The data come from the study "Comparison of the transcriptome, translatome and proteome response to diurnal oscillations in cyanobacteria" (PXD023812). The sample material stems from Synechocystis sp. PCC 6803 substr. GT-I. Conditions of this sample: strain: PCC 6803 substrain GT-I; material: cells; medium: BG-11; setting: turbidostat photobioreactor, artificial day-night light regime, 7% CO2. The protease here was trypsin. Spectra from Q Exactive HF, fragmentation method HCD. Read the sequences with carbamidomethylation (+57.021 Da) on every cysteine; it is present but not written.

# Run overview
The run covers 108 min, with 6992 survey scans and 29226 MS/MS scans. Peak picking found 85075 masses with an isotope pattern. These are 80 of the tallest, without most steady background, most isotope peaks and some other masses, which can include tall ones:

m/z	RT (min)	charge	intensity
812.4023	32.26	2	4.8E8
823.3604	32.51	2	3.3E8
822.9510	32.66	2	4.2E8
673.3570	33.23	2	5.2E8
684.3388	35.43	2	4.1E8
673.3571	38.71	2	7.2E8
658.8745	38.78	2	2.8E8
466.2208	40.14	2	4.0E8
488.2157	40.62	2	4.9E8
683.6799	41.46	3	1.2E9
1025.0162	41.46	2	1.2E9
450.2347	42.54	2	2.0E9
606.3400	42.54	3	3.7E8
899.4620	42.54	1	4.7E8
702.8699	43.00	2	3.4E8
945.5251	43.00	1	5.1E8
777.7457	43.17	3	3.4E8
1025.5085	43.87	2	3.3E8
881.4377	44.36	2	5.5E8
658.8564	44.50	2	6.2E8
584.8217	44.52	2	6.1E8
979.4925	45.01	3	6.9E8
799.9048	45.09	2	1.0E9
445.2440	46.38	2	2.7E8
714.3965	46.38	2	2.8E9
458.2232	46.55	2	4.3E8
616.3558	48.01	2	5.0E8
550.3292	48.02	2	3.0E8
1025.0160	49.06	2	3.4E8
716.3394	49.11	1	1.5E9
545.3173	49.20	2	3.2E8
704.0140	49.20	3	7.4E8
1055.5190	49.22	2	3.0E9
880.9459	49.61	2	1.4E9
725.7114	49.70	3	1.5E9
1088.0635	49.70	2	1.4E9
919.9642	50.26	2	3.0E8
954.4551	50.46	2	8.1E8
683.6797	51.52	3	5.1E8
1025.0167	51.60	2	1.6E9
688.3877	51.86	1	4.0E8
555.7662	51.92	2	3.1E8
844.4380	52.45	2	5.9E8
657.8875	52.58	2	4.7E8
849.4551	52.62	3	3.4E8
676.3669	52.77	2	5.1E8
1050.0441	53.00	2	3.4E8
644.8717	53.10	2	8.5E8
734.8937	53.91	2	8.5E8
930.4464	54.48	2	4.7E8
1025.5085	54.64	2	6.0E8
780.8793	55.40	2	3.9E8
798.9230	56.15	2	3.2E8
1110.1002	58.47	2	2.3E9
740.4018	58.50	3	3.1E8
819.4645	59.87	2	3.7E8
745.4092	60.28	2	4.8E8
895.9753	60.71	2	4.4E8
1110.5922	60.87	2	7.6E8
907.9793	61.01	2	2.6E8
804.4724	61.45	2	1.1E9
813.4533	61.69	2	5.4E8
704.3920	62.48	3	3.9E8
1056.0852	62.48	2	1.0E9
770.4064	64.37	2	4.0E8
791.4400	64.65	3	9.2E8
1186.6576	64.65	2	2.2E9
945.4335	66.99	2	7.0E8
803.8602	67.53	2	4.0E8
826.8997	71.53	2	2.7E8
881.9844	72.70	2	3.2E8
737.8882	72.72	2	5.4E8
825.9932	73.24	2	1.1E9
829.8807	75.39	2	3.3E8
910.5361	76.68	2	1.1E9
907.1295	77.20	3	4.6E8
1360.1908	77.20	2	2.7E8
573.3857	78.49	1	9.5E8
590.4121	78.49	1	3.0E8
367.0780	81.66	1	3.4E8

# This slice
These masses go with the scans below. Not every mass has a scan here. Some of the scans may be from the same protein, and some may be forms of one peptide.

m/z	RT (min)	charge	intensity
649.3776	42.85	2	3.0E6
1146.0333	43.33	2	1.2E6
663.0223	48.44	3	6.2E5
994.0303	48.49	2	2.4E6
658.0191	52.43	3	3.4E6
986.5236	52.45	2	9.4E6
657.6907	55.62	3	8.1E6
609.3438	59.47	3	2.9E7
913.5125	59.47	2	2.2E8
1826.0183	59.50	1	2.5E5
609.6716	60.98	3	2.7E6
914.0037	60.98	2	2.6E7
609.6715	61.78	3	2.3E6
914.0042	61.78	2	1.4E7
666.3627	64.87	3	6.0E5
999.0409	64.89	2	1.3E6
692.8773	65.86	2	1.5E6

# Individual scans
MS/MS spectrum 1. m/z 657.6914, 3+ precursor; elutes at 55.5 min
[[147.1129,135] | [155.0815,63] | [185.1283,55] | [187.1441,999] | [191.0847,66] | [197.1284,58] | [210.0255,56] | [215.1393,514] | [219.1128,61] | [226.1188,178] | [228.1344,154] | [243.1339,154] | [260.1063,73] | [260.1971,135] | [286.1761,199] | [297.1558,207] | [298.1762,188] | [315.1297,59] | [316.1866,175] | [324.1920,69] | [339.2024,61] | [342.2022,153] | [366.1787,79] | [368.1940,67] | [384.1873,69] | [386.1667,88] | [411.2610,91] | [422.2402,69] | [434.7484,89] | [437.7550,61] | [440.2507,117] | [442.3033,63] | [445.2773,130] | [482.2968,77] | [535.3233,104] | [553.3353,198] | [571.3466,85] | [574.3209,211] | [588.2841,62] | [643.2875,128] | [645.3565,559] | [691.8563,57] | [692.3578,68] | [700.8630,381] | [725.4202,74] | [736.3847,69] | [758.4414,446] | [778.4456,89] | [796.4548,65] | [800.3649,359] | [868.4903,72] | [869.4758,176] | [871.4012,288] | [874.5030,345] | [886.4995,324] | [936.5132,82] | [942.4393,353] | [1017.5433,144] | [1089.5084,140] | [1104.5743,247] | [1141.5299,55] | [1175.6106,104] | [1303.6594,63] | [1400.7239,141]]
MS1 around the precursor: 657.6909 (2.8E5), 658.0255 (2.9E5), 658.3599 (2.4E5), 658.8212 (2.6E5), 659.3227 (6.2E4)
Suggested sequence: TLTIAAPGAASMQLAENALK 99%
Source protein: Orange carotenoid-binding protein (slr1963, P74102)
Peak annotations: y1 = 147.1129, y2 = 260.1971, y4 = 445.2773, y5 = 574.3209, y6 = 645.3565, y7 = 758.4414, y8 = 886.4995, y9 = 1017.5433, y10 = 1104.5743, y11 = 1175.6106, y13 = 1303.6594, y14 = 1400.7239, y14++ = 700.8630, y15++ = 736.3847, b2 = 215.1393, b3 = 316.1866, b6 = 571.3466, b8 = 725.4202, b9 = 796.4548, y8-H2O = 868.4903, y8-NH3 = 869.4758, y8-H2O++ = 434.7484, y14-H2O++ = 691.8563, y14-NH3++ = 692.3578, b2-H2O = 197.1284, b3-H2O = 298.1762, b4-H2O = 411.2610, b5-H2O = 482.2968, b6-H2O = 553.3353, b9-H2O = 778.4456, b11-H2O = 936.5132, a2 = 187.1441, internal PG = 155.0815, internal IA = 185.1283, internal APG = 226.1188, internal MQ = 260.1063, internal TIA = 286.1761, internal AAPG = 297.1558, internal AEN = 315.1297, internal PGAAS = 384.1873, internal AENA = 386.1667

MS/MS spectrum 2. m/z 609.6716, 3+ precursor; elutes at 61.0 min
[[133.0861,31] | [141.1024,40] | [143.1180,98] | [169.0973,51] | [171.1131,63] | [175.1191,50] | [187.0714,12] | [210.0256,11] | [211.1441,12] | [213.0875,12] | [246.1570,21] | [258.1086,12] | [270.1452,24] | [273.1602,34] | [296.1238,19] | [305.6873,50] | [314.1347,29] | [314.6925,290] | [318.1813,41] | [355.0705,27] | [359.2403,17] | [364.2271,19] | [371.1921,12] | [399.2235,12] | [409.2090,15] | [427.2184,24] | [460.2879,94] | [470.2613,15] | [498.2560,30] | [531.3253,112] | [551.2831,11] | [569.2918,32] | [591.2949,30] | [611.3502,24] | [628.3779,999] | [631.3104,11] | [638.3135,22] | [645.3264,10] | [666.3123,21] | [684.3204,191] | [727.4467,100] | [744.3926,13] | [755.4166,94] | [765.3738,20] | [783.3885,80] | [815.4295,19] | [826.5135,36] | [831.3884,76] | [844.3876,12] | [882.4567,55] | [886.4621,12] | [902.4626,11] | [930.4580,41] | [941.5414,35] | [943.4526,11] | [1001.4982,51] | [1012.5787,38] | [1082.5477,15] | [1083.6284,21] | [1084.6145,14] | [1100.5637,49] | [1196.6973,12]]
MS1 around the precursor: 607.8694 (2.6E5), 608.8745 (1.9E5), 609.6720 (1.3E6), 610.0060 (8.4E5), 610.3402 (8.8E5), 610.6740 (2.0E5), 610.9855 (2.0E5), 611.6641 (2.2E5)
Suggested sequence: GIFPN[Deamidated]TLAADVVPATIAR 95%
Source protein: Orange carotenoid-binding protein (slr1963, P74102)
Peak annotations: y1 = 175.1191, y2 = 246.1570, y3 = 359.2403, y4 = 460.2879, y5 = 531.3253, y6 = 628.3779, y6++ = 314.6925, y7 = 727.4467, y7++ = 364.2271, y8 = 826.5135, y9 = 941.5414, y10 = 1012.5787, y12 = 1196.6973, y15++ = 755.4166, b2 = 171.1131, b3 = 318.1813, b6 = 631.3104, b7 = 744.3926, b8 = 815.4295, b9 = 886.4621, b10 = 1001.4982, b11 = 1100.5637, y6-NH3 = 611.3502, y6-H2O++ = 305.6873, b11-H2O = 1082.5477, a2 = 143.1180, internal PA-CO = 141.1024, internal PA = 169.0973, internal AD = 187.0714, internal PN[Deamidated] = 213.0875, internal AAD = 258.1086, internal PAT = 270.1452, internal PN[Deamidated]T-H2O = 296.1238, internal PN[Deamidated]T = 314.1347, internal LAAD = 371.1921, internal PN[Deamidated]TL = 427.2184, internal PN[Deamidated]TLA = 498.2560, internal PN[Deamidated]TLAA = 569.2918

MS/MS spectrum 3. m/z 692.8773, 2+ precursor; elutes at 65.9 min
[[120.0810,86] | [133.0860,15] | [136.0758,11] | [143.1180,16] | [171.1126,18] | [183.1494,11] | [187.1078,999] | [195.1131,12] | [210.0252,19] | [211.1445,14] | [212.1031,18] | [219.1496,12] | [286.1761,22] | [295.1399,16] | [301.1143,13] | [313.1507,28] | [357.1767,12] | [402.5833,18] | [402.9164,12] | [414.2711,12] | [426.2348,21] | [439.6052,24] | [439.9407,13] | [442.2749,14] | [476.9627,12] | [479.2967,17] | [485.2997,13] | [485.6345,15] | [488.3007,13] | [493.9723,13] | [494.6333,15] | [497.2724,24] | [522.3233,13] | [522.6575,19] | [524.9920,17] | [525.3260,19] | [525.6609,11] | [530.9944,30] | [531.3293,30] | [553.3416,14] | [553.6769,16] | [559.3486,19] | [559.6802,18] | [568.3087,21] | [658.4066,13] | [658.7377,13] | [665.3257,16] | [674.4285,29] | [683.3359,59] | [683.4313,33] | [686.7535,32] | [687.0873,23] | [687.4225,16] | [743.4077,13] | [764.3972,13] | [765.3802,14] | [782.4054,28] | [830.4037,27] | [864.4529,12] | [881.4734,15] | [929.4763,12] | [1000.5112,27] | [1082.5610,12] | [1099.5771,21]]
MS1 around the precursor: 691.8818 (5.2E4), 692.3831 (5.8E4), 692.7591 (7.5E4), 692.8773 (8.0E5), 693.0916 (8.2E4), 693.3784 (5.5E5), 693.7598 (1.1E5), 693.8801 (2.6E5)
Suggested sequence: GIFPNTLAADVVPA 40%
Source protein: Orange carotenoid-binding protein (slr1963, P74102), if the peptide is right
Peak annotations: y2 = 187.1078, y3 = 286.1761, b2 = 171.1126, b7 = 743.4077, b10 = 1000.5112, b11 = 1099.5771, b11-NH3 = 1082.5610, a2 = 143.1180, internal PN = 212.1031, internal PNT-H2O = 295.1399, internal PNT = 313.1507, internal AADV = 357.1767, internal PNTL = 426.2348, internal PNTLA = 497.2724, internal PNTLAA = 568.3087, imm. F = 120.0810

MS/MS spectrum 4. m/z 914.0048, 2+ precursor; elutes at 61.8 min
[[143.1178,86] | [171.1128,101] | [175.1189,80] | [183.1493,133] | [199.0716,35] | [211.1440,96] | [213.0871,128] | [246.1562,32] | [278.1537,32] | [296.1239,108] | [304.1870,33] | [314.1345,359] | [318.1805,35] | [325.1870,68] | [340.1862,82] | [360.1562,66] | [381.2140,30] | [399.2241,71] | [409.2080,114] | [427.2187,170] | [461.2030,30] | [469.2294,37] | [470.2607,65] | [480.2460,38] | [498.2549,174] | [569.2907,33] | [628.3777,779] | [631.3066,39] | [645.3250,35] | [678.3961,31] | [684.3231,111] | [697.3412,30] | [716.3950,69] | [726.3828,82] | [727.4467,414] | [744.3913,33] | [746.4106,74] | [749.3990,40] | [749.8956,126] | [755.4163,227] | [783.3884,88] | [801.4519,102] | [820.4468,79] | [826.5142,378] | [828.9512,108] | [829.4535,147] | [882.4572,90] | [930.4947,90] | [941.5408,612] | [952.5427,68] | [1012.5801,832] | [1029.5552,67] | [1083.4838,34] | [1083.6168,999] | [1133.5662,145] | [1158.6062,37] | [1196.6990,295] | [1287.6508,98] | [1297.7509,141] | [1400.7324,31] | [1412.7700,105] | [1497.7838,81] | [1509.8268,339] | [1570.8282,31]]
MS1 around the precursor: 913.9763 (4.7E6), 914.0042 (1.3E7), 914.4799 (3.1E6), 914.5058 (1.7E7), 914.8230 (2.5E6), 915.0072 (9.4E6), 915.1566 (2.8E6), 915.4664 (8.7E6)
The same neutral mass as scan 2, in a different charge state. The peaks in common include that scan's y2, y6, y7, y8, y9, y10, y12 and y15++.
Suggested sequence: GIFPN[Deamidated]TLAADVVPATIAR 99%
Source protein: Orange carotenoid-binding protein (slr1963, P74102)
Peak annotations: y1 = 175.1189, y2 = 246.1562, y6 = 628.3777, y7 = 727.4467, y8 = 826.5142, y9 = 941.5408, y10 = 1012.5801, y11 = 1083.6168, y12 = 1196.6990, y13 = 1297.7509, y14 = 1412.7700, y15 = 1509.8268, y15++ = 755.4163, y16++ = 828.9512, b2 = 171.1128, b3 = 318.1805, b6 = 631.3066, b7 = 744.3913, y15-H2O++ = 746.4106, b7-H2O = 726.3828, a2 = 143.1178, a7 = 716.3950, internal PN[Deamidated] = 213.0871, internal PN[Deamidated]T-H2O = 296.1239, internal PN[Deamidated]T = 314.1345, internal FPN[Deamidated] = 360.1562, internal PN[Deamidated]TL = 427.2187, internal FPN[Deamidated]T = 461.2030, internal PN[Deamidated]TLA = 498.2549, internal PN[Deamidated]TLAA = 569.2907, y16++ iso1 = 829.4535

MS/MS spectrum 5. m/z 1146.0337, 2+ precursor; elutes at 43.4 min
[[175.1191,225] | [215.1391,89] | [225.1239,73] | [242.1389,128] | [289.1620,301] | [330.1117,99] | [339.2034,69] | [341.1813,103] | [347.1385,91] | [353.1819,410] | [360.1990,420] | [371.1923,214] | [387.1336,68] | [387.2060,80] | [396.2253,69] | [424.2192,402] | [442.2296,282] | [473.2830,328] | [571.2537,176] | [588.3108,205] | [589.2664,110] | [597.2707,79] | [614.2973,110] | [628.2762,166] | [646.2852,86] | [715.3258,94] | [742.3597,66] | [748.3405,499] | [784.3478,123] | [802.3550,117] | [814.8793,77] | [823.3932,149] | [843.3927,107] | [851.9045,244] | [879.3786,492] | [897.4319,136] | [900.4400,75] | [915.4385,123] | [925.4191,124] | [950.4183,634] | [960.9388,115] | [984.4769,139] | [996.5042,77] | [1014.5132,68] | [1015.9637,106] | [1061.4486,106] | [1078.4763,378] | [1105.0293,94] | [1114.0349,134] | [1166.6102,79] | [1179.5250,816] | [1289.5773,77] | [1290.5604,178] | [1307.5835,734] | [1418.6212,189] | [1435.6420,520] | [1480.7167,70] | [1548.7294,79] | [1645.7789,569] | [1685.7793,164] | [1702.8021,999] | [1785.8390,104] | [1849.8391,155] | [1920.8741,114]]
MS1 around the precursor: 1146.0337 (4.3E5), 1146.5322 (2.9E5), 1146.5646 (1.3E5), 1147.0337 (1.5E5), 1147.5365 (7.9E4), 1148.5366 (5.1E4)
Suggested sequence: EIQAM[Oxidation]GPLQQTQAMCDLANR 99%
Source protein: Orange carotenoid-binding protein (slr1963, P74102)
Peak annotations: y1 = 175.1191, y2 = 289.1620, y3 = 360.1990, y4 = 473.2830, y5 = 588.3108, y6 = 748.3405, y7 = 879.3786, y8 = 950.4183, y9 = 1078.4763, y10 = 1179.5250, y11 = 1307.5835, y12 = 1435.6420, y13 = 1548.7294, y14 = 1645.7789, y14++ = 823.3932, y15 = 1702.8021, y15++ = 851.9045, y16 = 1849.8391, y16++ = 925.4191, y17 = 1920.8741, y17++ = 960.9388, b3 = 371.1923, b4 = 442.2296, b5 = 589.2664, b6 = 646.2852, b9 = 984.4769, y9-NH3 = 1061.4486, y11-H2O = 1289.5773, y11-NH3 = 1290.5604, y12-NH3 = 1418.6212, y14-NH3++ = 814.8793, y15-NH3 = 1685.7793, y15-NH3++ = 843.3927, y16-CH4SO = 1785.8390, y18-H2O++ = 1015.9637, b2-H2O = 225.1239, b3-H2O = 353.1819, b4-H2O = 424.2192, b5-H2O = 571.2537, b6-H2O = 628.2762, a2 = 215.1391, parent-CH4SO++ = 1114.0349, internal PLQ = 339.2034, internal QAM[Oxidation] = 347.1385, internal GPLQ = 396.2253

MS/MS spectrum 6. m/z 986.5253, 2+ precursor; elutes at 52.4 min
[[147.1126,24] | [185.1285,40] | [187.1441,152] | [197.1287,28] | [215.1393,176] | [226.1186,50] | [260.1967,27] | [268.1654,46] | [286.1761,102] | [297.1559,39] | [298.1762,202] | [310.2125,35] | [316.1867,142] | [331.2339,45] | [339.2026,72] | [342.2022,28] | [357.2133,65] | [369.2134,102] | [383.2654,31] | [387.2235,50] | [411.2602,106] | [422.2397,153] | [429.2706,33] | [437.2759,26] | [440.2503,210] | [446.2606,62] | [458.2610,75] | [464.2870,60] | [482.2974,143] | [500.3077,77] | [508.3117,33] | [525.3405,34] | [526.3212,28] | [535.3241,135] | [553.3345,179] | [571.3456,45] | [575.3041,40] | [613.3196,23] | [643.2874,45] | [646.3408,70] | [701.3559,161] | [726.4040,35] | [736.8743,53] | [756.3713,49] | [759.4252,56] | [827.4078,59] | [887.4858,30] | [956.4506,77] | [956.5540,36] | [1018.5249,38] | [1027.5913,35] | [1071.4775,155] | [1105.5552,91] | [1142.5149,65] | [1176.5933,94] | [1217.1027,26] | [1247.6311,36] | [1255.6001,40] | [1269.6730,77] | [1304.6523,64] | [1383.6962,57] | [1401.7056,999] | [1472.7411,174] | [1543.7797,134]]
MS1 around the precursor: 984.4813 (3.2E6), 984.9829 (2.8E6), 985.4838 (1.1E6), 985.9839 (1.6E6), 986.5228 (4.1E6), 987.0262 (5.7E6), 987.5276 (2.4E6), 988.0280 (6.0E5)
Relative to scan 1, this peptide measures about 0.98 Da heavier. Shared peaks include that scan's b2, b3, b6, y1 and y2. Moved by the same mass: scan 1's y4 to 446.2606, y5 to 575.3041, y6 to 646.3408, y7 to 759.4252, y8 to 887.4858.
Suggested sequence: TLTIAAPGAASMQLAEN[Deamidated]ALK 99%
Source protein: Orange carotenoid-binding protein (slr1963, P74102)
Peak annotations: y1 = 147.1126, y2 = 260.1967, y3 = 331.2339, y4 = 446.2606, y5 = 575.3041, y6 = 646.3408, y7 = 759.4252, y8 = 887.4858, y9 = 1018.5249, y10 = 1105.5552, y11 = 1176.5933, y12 = 1247.6311, y13 = 1304.6523, y14 = 1401.7056, y14++ = 701.3559, y15 = 1472.7411, y15++ = 736.8743, y16 = 1543.7797, b2 = 215.1393, b3 = 316.1867, b4 = 429.2706, b5 = 500.3077, b6 = 571.3456, y14-H2O = 1383.6962, b2-H2O = 197.1287, b3-H2O = 298.1762, b4-H2O = 411.2602, b5-H2O = 482.2974, b6-H2O = 553.3345, a2 = 187.1441, internal IA = 185.1285, internal APG = 226.1186, internal TIA-H2O = 268.1654, internal TIA = 286.1761, internal AAPG = 297.1559, internal TIAA = 357.2133

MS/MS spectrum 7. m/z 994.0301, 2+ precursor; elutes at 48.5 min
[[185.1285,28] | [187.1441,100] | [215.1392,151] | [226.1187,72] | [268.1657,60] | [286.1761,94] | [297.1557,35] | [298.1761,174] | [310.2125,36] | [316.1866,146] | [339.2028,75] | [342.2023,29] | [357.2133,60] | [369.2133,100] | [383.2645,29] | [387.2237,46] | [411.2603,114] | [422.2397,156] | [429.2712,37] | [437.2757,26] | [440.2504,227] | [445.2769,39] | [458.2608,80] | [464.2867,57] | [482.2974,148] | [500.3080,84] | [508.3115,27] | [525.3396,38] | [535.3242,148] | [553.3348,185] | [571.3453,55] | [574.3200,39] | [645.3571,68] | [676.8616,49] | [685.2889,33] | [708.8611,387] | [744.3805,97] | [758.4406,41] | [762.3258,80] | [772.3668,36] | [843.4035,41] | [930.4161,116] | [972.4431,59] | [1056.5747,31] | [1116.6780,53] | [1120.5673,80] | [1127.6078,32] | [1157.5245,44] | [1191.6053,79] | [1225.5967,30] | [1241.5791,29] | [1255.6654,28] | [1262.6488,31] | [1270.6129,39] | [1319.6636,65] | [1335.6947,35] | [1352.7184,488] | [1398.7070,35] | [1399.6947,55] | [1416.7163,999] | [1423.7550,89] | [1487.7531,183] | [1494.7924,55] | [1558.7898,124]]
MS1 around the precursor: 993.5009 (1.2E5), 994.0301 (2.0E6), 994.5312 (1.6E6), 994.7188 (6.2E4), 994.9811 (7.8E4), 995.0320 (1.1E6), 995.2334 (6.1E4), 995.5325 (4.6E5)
Against scan 1, this peptide measures about 15.99 Da heavier. Recurring here: that scan's b2, b3, b6, y4, y5, y6 and y7. Moved by the same mass, divided by the ion's charge: scan 1's y10 to 1120.5673, y11 to 1191.6053, y13 to 1319.6636, y14 to 1416.7163, y14++ to 708.8611.
Suggested sequence: TLTIAAPGAASM[Oxidation]QLAENALK 99%
Source protein: Orange carotenoid-binding protein (slr1963, P74102)
Peak annotations: y4 = 445.2769, y5 = 574.3200, y6 = 645.3571, y7 = 758.4406, y10 = 1120.5673, y11 = 1191.6053, y12 = 1262.6488, y13 = 1319.6636, y14 = 1416.7163, y14++ = 708.8611, y15 = 1487.7531, y15++ = 744.3805, y16 = 1558.7898, b2 = 215.1392, b3 = 316.1866, b4 = 429.2712, b5 = 500.3080, b6 = 571.3453, y10-CH4SO = 1056.5747, y11-CH4SO = 1127.6078, y13-CH4SO = 1255.6654, y14-CH4SO = 1352.7184, y14-H2O = 1398.7070, y14-NH3 = 1399.6947, y14-CH4SO++ = 676.8616, y15-CH4SO = 1423.7550, y16-CH4SO = 1494.7924, b3-H2O = 298.1761, b4-H2O = 411.2603, b5-H2O = 482.2974, b6-H2O = 553.3348, a2 = 187.1441, internal IA = 185.1285, internal APG = 226.1187, internal TIA-H2O = 268.1657, internal TIA = 286.1761, internal AAPG = 297.1557, internal TIAA = 357.2133

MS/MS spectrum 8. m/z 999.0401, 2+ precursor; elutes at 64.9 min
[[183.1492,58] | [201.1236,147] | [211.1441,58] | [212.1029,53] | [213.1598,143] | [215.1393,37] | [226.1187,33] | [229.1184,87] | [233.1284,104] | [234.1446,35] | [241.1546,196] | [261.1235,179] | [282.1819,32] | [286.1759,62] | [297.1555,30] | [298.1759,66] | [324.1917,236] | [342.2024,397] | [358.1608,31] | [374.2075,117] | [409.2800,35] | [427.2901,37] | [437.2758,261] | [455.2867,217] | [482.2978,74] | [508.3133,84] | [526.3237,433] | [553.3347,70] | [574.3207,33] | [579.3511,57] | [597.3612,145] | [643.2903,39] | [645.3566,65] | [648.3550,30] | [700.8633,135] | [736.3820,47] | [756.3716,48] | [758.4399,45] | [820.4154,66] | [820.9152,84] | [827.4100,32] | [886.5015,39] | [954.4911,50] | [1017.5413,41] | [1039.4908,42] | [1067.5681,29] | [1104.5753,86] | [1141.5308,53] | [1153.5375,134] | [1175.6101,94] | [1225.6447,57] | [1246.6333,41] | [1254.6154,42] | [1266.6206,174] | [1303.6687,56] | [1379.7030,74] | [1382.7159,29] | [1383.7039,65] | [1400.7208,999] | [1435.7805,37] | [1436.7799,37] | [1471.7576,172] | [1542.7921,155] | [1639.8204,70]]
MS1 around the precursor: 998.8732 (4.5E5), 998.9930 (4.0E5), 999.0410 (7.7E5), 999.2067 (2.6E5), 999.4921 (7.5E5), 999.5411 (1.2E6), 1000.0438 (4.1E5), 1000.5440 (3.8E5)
Relative to scan 1, the neutral mass is about 26.01 Da heavier. Shared peaks include that scan's y8, y9, y10, y11, y13, y14, y14++ and y15++. Moved by the same mass: scan 1's b2 to 241.1546, b3 to 342.2024, b6 to 597.3612.
Suggested sequence: [Delta:H(2)C(2)]-TLTIAAPGAASMQLAENALK 85%
Source protein: Orange carotenoid-binding protein (slr1963, P74102)
Peak annotations: y5 = 574.3207, y6 = 645.3566, y7 = 758.4399, y8 = 886.5015, y9 = 1017.5413, y10 = 1104.5753, y11 = 1175.6101, y13 = 1303.6687, y14 = 1400.7208, y14++ = 700.8633, y15 = 1471.7576, y15++ = 736.3820, y16 = 1542.7921, b2 = 241.1546, b3 = 342.2024, b4 = 455.2867, b5 = 526.3237, b6 = 597.3612, y14-H2O = 1382.7159, y14-NH3 = 1383.7039, b3-H2O = 324.1917, b4-H2O = 437.2758, b5-H2O = 508.3133, b6-H2O = 579.3511, a2 = 213.1598, a4 = 427.2901, internal LT = 215.1393, internal APG = 226.1187, internal TIA = 286.1759, internal AAPG = 297.1555

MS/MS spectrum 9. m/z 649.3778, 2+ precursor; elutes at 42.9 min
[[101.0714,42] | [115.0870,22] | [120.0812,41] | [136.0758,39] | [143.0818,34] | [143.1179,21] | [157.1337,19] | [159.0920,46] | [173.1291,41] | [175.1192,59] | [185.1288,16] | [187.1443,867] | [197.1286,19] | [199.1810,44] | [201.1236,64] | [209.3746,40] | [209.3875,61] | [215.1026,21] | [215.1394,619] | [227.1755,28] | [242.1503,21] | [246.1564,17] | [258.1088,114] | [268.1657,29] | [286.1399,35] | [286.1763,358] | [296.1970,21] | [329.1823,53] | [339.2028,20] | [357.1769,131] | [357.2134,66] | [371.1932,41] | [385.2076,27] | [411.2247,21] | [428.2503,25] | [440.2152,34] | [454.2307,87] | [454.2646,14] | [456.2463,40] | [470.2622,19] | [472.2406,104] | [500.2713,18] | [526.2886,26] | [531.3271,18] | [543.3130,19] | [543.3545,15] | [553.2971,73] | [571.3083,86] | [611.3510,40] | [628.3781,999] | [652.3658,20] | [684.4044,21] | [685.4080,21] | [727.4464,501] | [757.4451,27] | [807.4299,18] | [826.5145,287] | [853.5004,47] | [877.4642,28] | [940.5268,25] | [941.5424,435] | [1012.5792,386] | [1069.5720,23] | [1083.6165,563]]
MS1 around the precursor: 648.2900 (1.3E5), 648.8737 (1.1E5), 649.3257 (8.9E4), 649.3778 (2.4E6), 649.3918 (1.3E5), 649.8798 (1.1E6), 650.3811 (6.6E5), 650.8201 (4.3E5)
Relative to scan 2, this peptide measures about 529.25 Da lighter. Shared peaks include that scan's y1, y2, y5, y6, y7, y8, y9 and y10. Moved by the same mass: that scan's b7 to 215.1394 (b2 here), b8 to 286.1763 (b3 here), b9 to 357.2134 (b4 here), b10 to 472.2406 (b5 here), b11 to 571.3083 (b6 here).
Suggested sequence: TLAADVVPATIAR 99%
Source protein: Orange carotenoid-binding protein (slr1963, P74102)
Peak annotations: y1 = 175.1192, y2 = 246.1564, y5 = 531.3271, y6 = 628.3781, y7 = 727.4464, y8 = 826.5145, y9 = 941.5424, y10 = 1012.5792, y11 = 1083.6165, b2 = 215.1394, b3 = 286.1763, b4 = 357.2134, b5 = 472.2406, b6 = 571.3083, y6-NH3 = 611.3510, b2-H2O = 197.1286, b3-H2O = 268.1657, b4-H2O = 339.2028, b5-H2O = 454.2307, b6-H2O = 553.2971, b7-H2O = 652.3658, a2 = 187.1443, a6 = 543.3130, internal AA-CO = 115.0870, internal AA = 143.0818, internal LA-CO = 157.1337, internal LA = 185.1288, internal DV = 215.1026, internal AAD = 258.1088, internal ADV = 286.1399, internal VVP = 296.1970, internal AADV = 357.1769, internal LAAD = 371.1932, internal ADVV = 385.2076, internal DVVP = 411.2247, internal PATIA = 454.2646

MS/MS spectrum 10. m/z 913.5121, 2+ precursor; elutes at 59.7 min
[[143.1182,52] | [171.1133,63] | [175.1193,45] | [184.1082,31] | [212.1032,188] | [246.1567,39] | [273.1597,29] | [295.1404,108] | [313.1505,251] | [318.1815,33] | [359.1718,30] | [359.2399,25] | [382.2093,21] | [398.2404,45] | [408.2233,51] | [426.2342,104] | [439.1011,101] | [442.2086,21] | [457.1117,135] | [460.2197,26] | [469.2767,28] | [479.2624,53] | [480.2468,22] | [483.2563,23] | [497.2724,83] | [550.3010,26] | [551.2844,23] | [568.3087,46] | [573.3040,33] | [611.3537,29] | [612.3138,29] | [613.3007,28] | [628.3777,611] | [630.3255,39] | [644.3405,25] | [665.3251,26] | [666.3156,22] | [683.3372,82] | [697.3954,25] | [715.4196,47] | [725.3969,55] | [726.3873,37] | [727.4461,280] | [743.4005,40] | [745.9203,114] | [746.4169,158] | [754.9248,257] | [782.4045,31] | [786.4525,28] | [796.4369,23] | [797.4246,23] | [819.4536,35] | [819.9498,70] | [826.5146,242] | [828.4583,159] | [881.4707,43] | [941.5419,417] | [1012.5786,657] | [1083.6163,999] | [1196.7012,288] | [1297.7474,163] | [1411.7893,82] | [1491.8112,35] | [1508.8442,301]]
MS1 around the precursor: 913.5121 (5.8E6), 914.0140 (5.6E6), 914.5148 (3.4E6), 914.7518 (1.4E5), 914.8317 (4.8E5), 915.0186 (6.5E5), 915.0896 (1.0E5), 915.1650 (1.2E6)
Against scan 2, this peptide measures about 0.98 Da lighter. Shared peaks include that scan's y2, y3, y6, y7, y8, y9, y10 and y12. Moved by the same mass, divided by the ion's charge: scan 2's b6 to 630.3255, y15++ to 754.9248.
Suggested sequence: GIFPNTLAADVVPATIAR 99%
Source protein: Orange carotenoid-binding protein (slr1963, P74102)
Peak annotations: y1 = 175.1193, y2 = 246.1567, y3 = 359.2399, y6 = 628.3777, y7 = 727.4461, y8 = 826.5146, y9 = 941.5419, y10 = 1012.5786, y11 = 1083.6163, y12 = 1196.7012, y13 = 1297.7474, y14 = 1411.7893, y15 = 1508.8442, y15++ = 754.9248, y16++ = 828.4583, b2 = 171.1133, b3 = 318.1815, b6 = 630.3255, y6-NH3 = 611.3537, y14-H2O++ = 697.3954, y15-NH3 = 1491.8112, y15-H2O++ = 745.9203, y15-NH3++ = 746.4169, y16-H2O++ = 819.4536, y16-NH3++ = 819.9498, b6-H2O = 612.3138, b6-NH3 = 613.3007, b7-H2O = 725.3969, b7-NH3 = 726.3873, b8-H2O = 796.4369, b8-NH3 = 797.4246, a2 = 143.1182, internal PN-CO = 184.1082, internal PN = 212.1032, internal PNT-H2O = 295.1404, internal PNT = 313.1505, internal FPN = 359.1718, internal PNTL = 426.2342, internal FPNT = 460.2197, internal PNTLA = 497.2724, internal PNTLAA = 568.3087

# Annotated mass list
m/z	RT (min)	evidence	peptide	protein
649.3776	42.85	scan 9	TLAADVVPATIAR	slr1963
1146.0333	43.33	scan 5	EIQAM[Oxidation]GPLQQTQAMCDLANR	slr1963
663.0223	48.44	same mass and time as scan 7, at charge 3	TLTIAAPGAASM[Oxidation]QLAENALK	slr1963
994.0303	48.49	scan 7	TLTIAAPGAASM[Oxidation]QLAENALK	slr1963
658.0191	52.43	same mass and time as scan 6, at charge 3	TLTIAAPGAASMQLAEN[Deamidated]ALK	slr1963
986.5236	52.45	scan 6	TLTIAAPGAASMQLAEN[Deamidated]ALK	slr1963
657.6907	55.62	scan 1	TLTIAAPGAASMQLAENALK	slr1963
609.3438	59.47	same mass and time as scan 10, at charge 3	GIFPNTLAADVVPATIAR	slr1963
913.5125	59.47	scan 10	GIFPNTLAADVVPATIAR	slr1963
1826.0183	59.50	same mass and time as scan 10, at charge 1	GIFPNTLAADVVPATIAR	slr1963
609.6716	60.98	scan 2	GIFPN[Deamidated]TLAADVVPATIAR	slr1963
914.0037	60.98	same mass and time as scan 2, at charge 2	GIFPN[Deamidated]TLAADVVPATIAR	slr1963
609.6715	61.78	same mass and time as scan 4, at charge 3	GIFPN[Deamidated]TLAADVVPATIAR	slr1963
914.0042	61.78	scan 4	GIFPN[Deamidated]TLAADVVPATIAR	slr1963
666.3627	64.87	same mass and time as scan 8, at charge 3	[Delta:H(2)C(2)]-TLTIAAPGAASMQLAENALK	slr1963
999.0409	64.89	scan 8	[Delta:H(2)C(2)]-TLTIAAPGAASMQLAENALK	slr1963
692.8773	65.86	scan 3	GIFPNTLAADVVPA (only a guess)	slr1963, if the peptide is right

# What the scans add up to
- Scans 1, 2, 4, 5, 6, 7, 8, 9 and 10: 4 peptides of Orange carotenoid-binding protein (slr1963, P74102). These scans cover residues 10-27 and 50-89 of its 317 residues. Scan 3 may belong here too.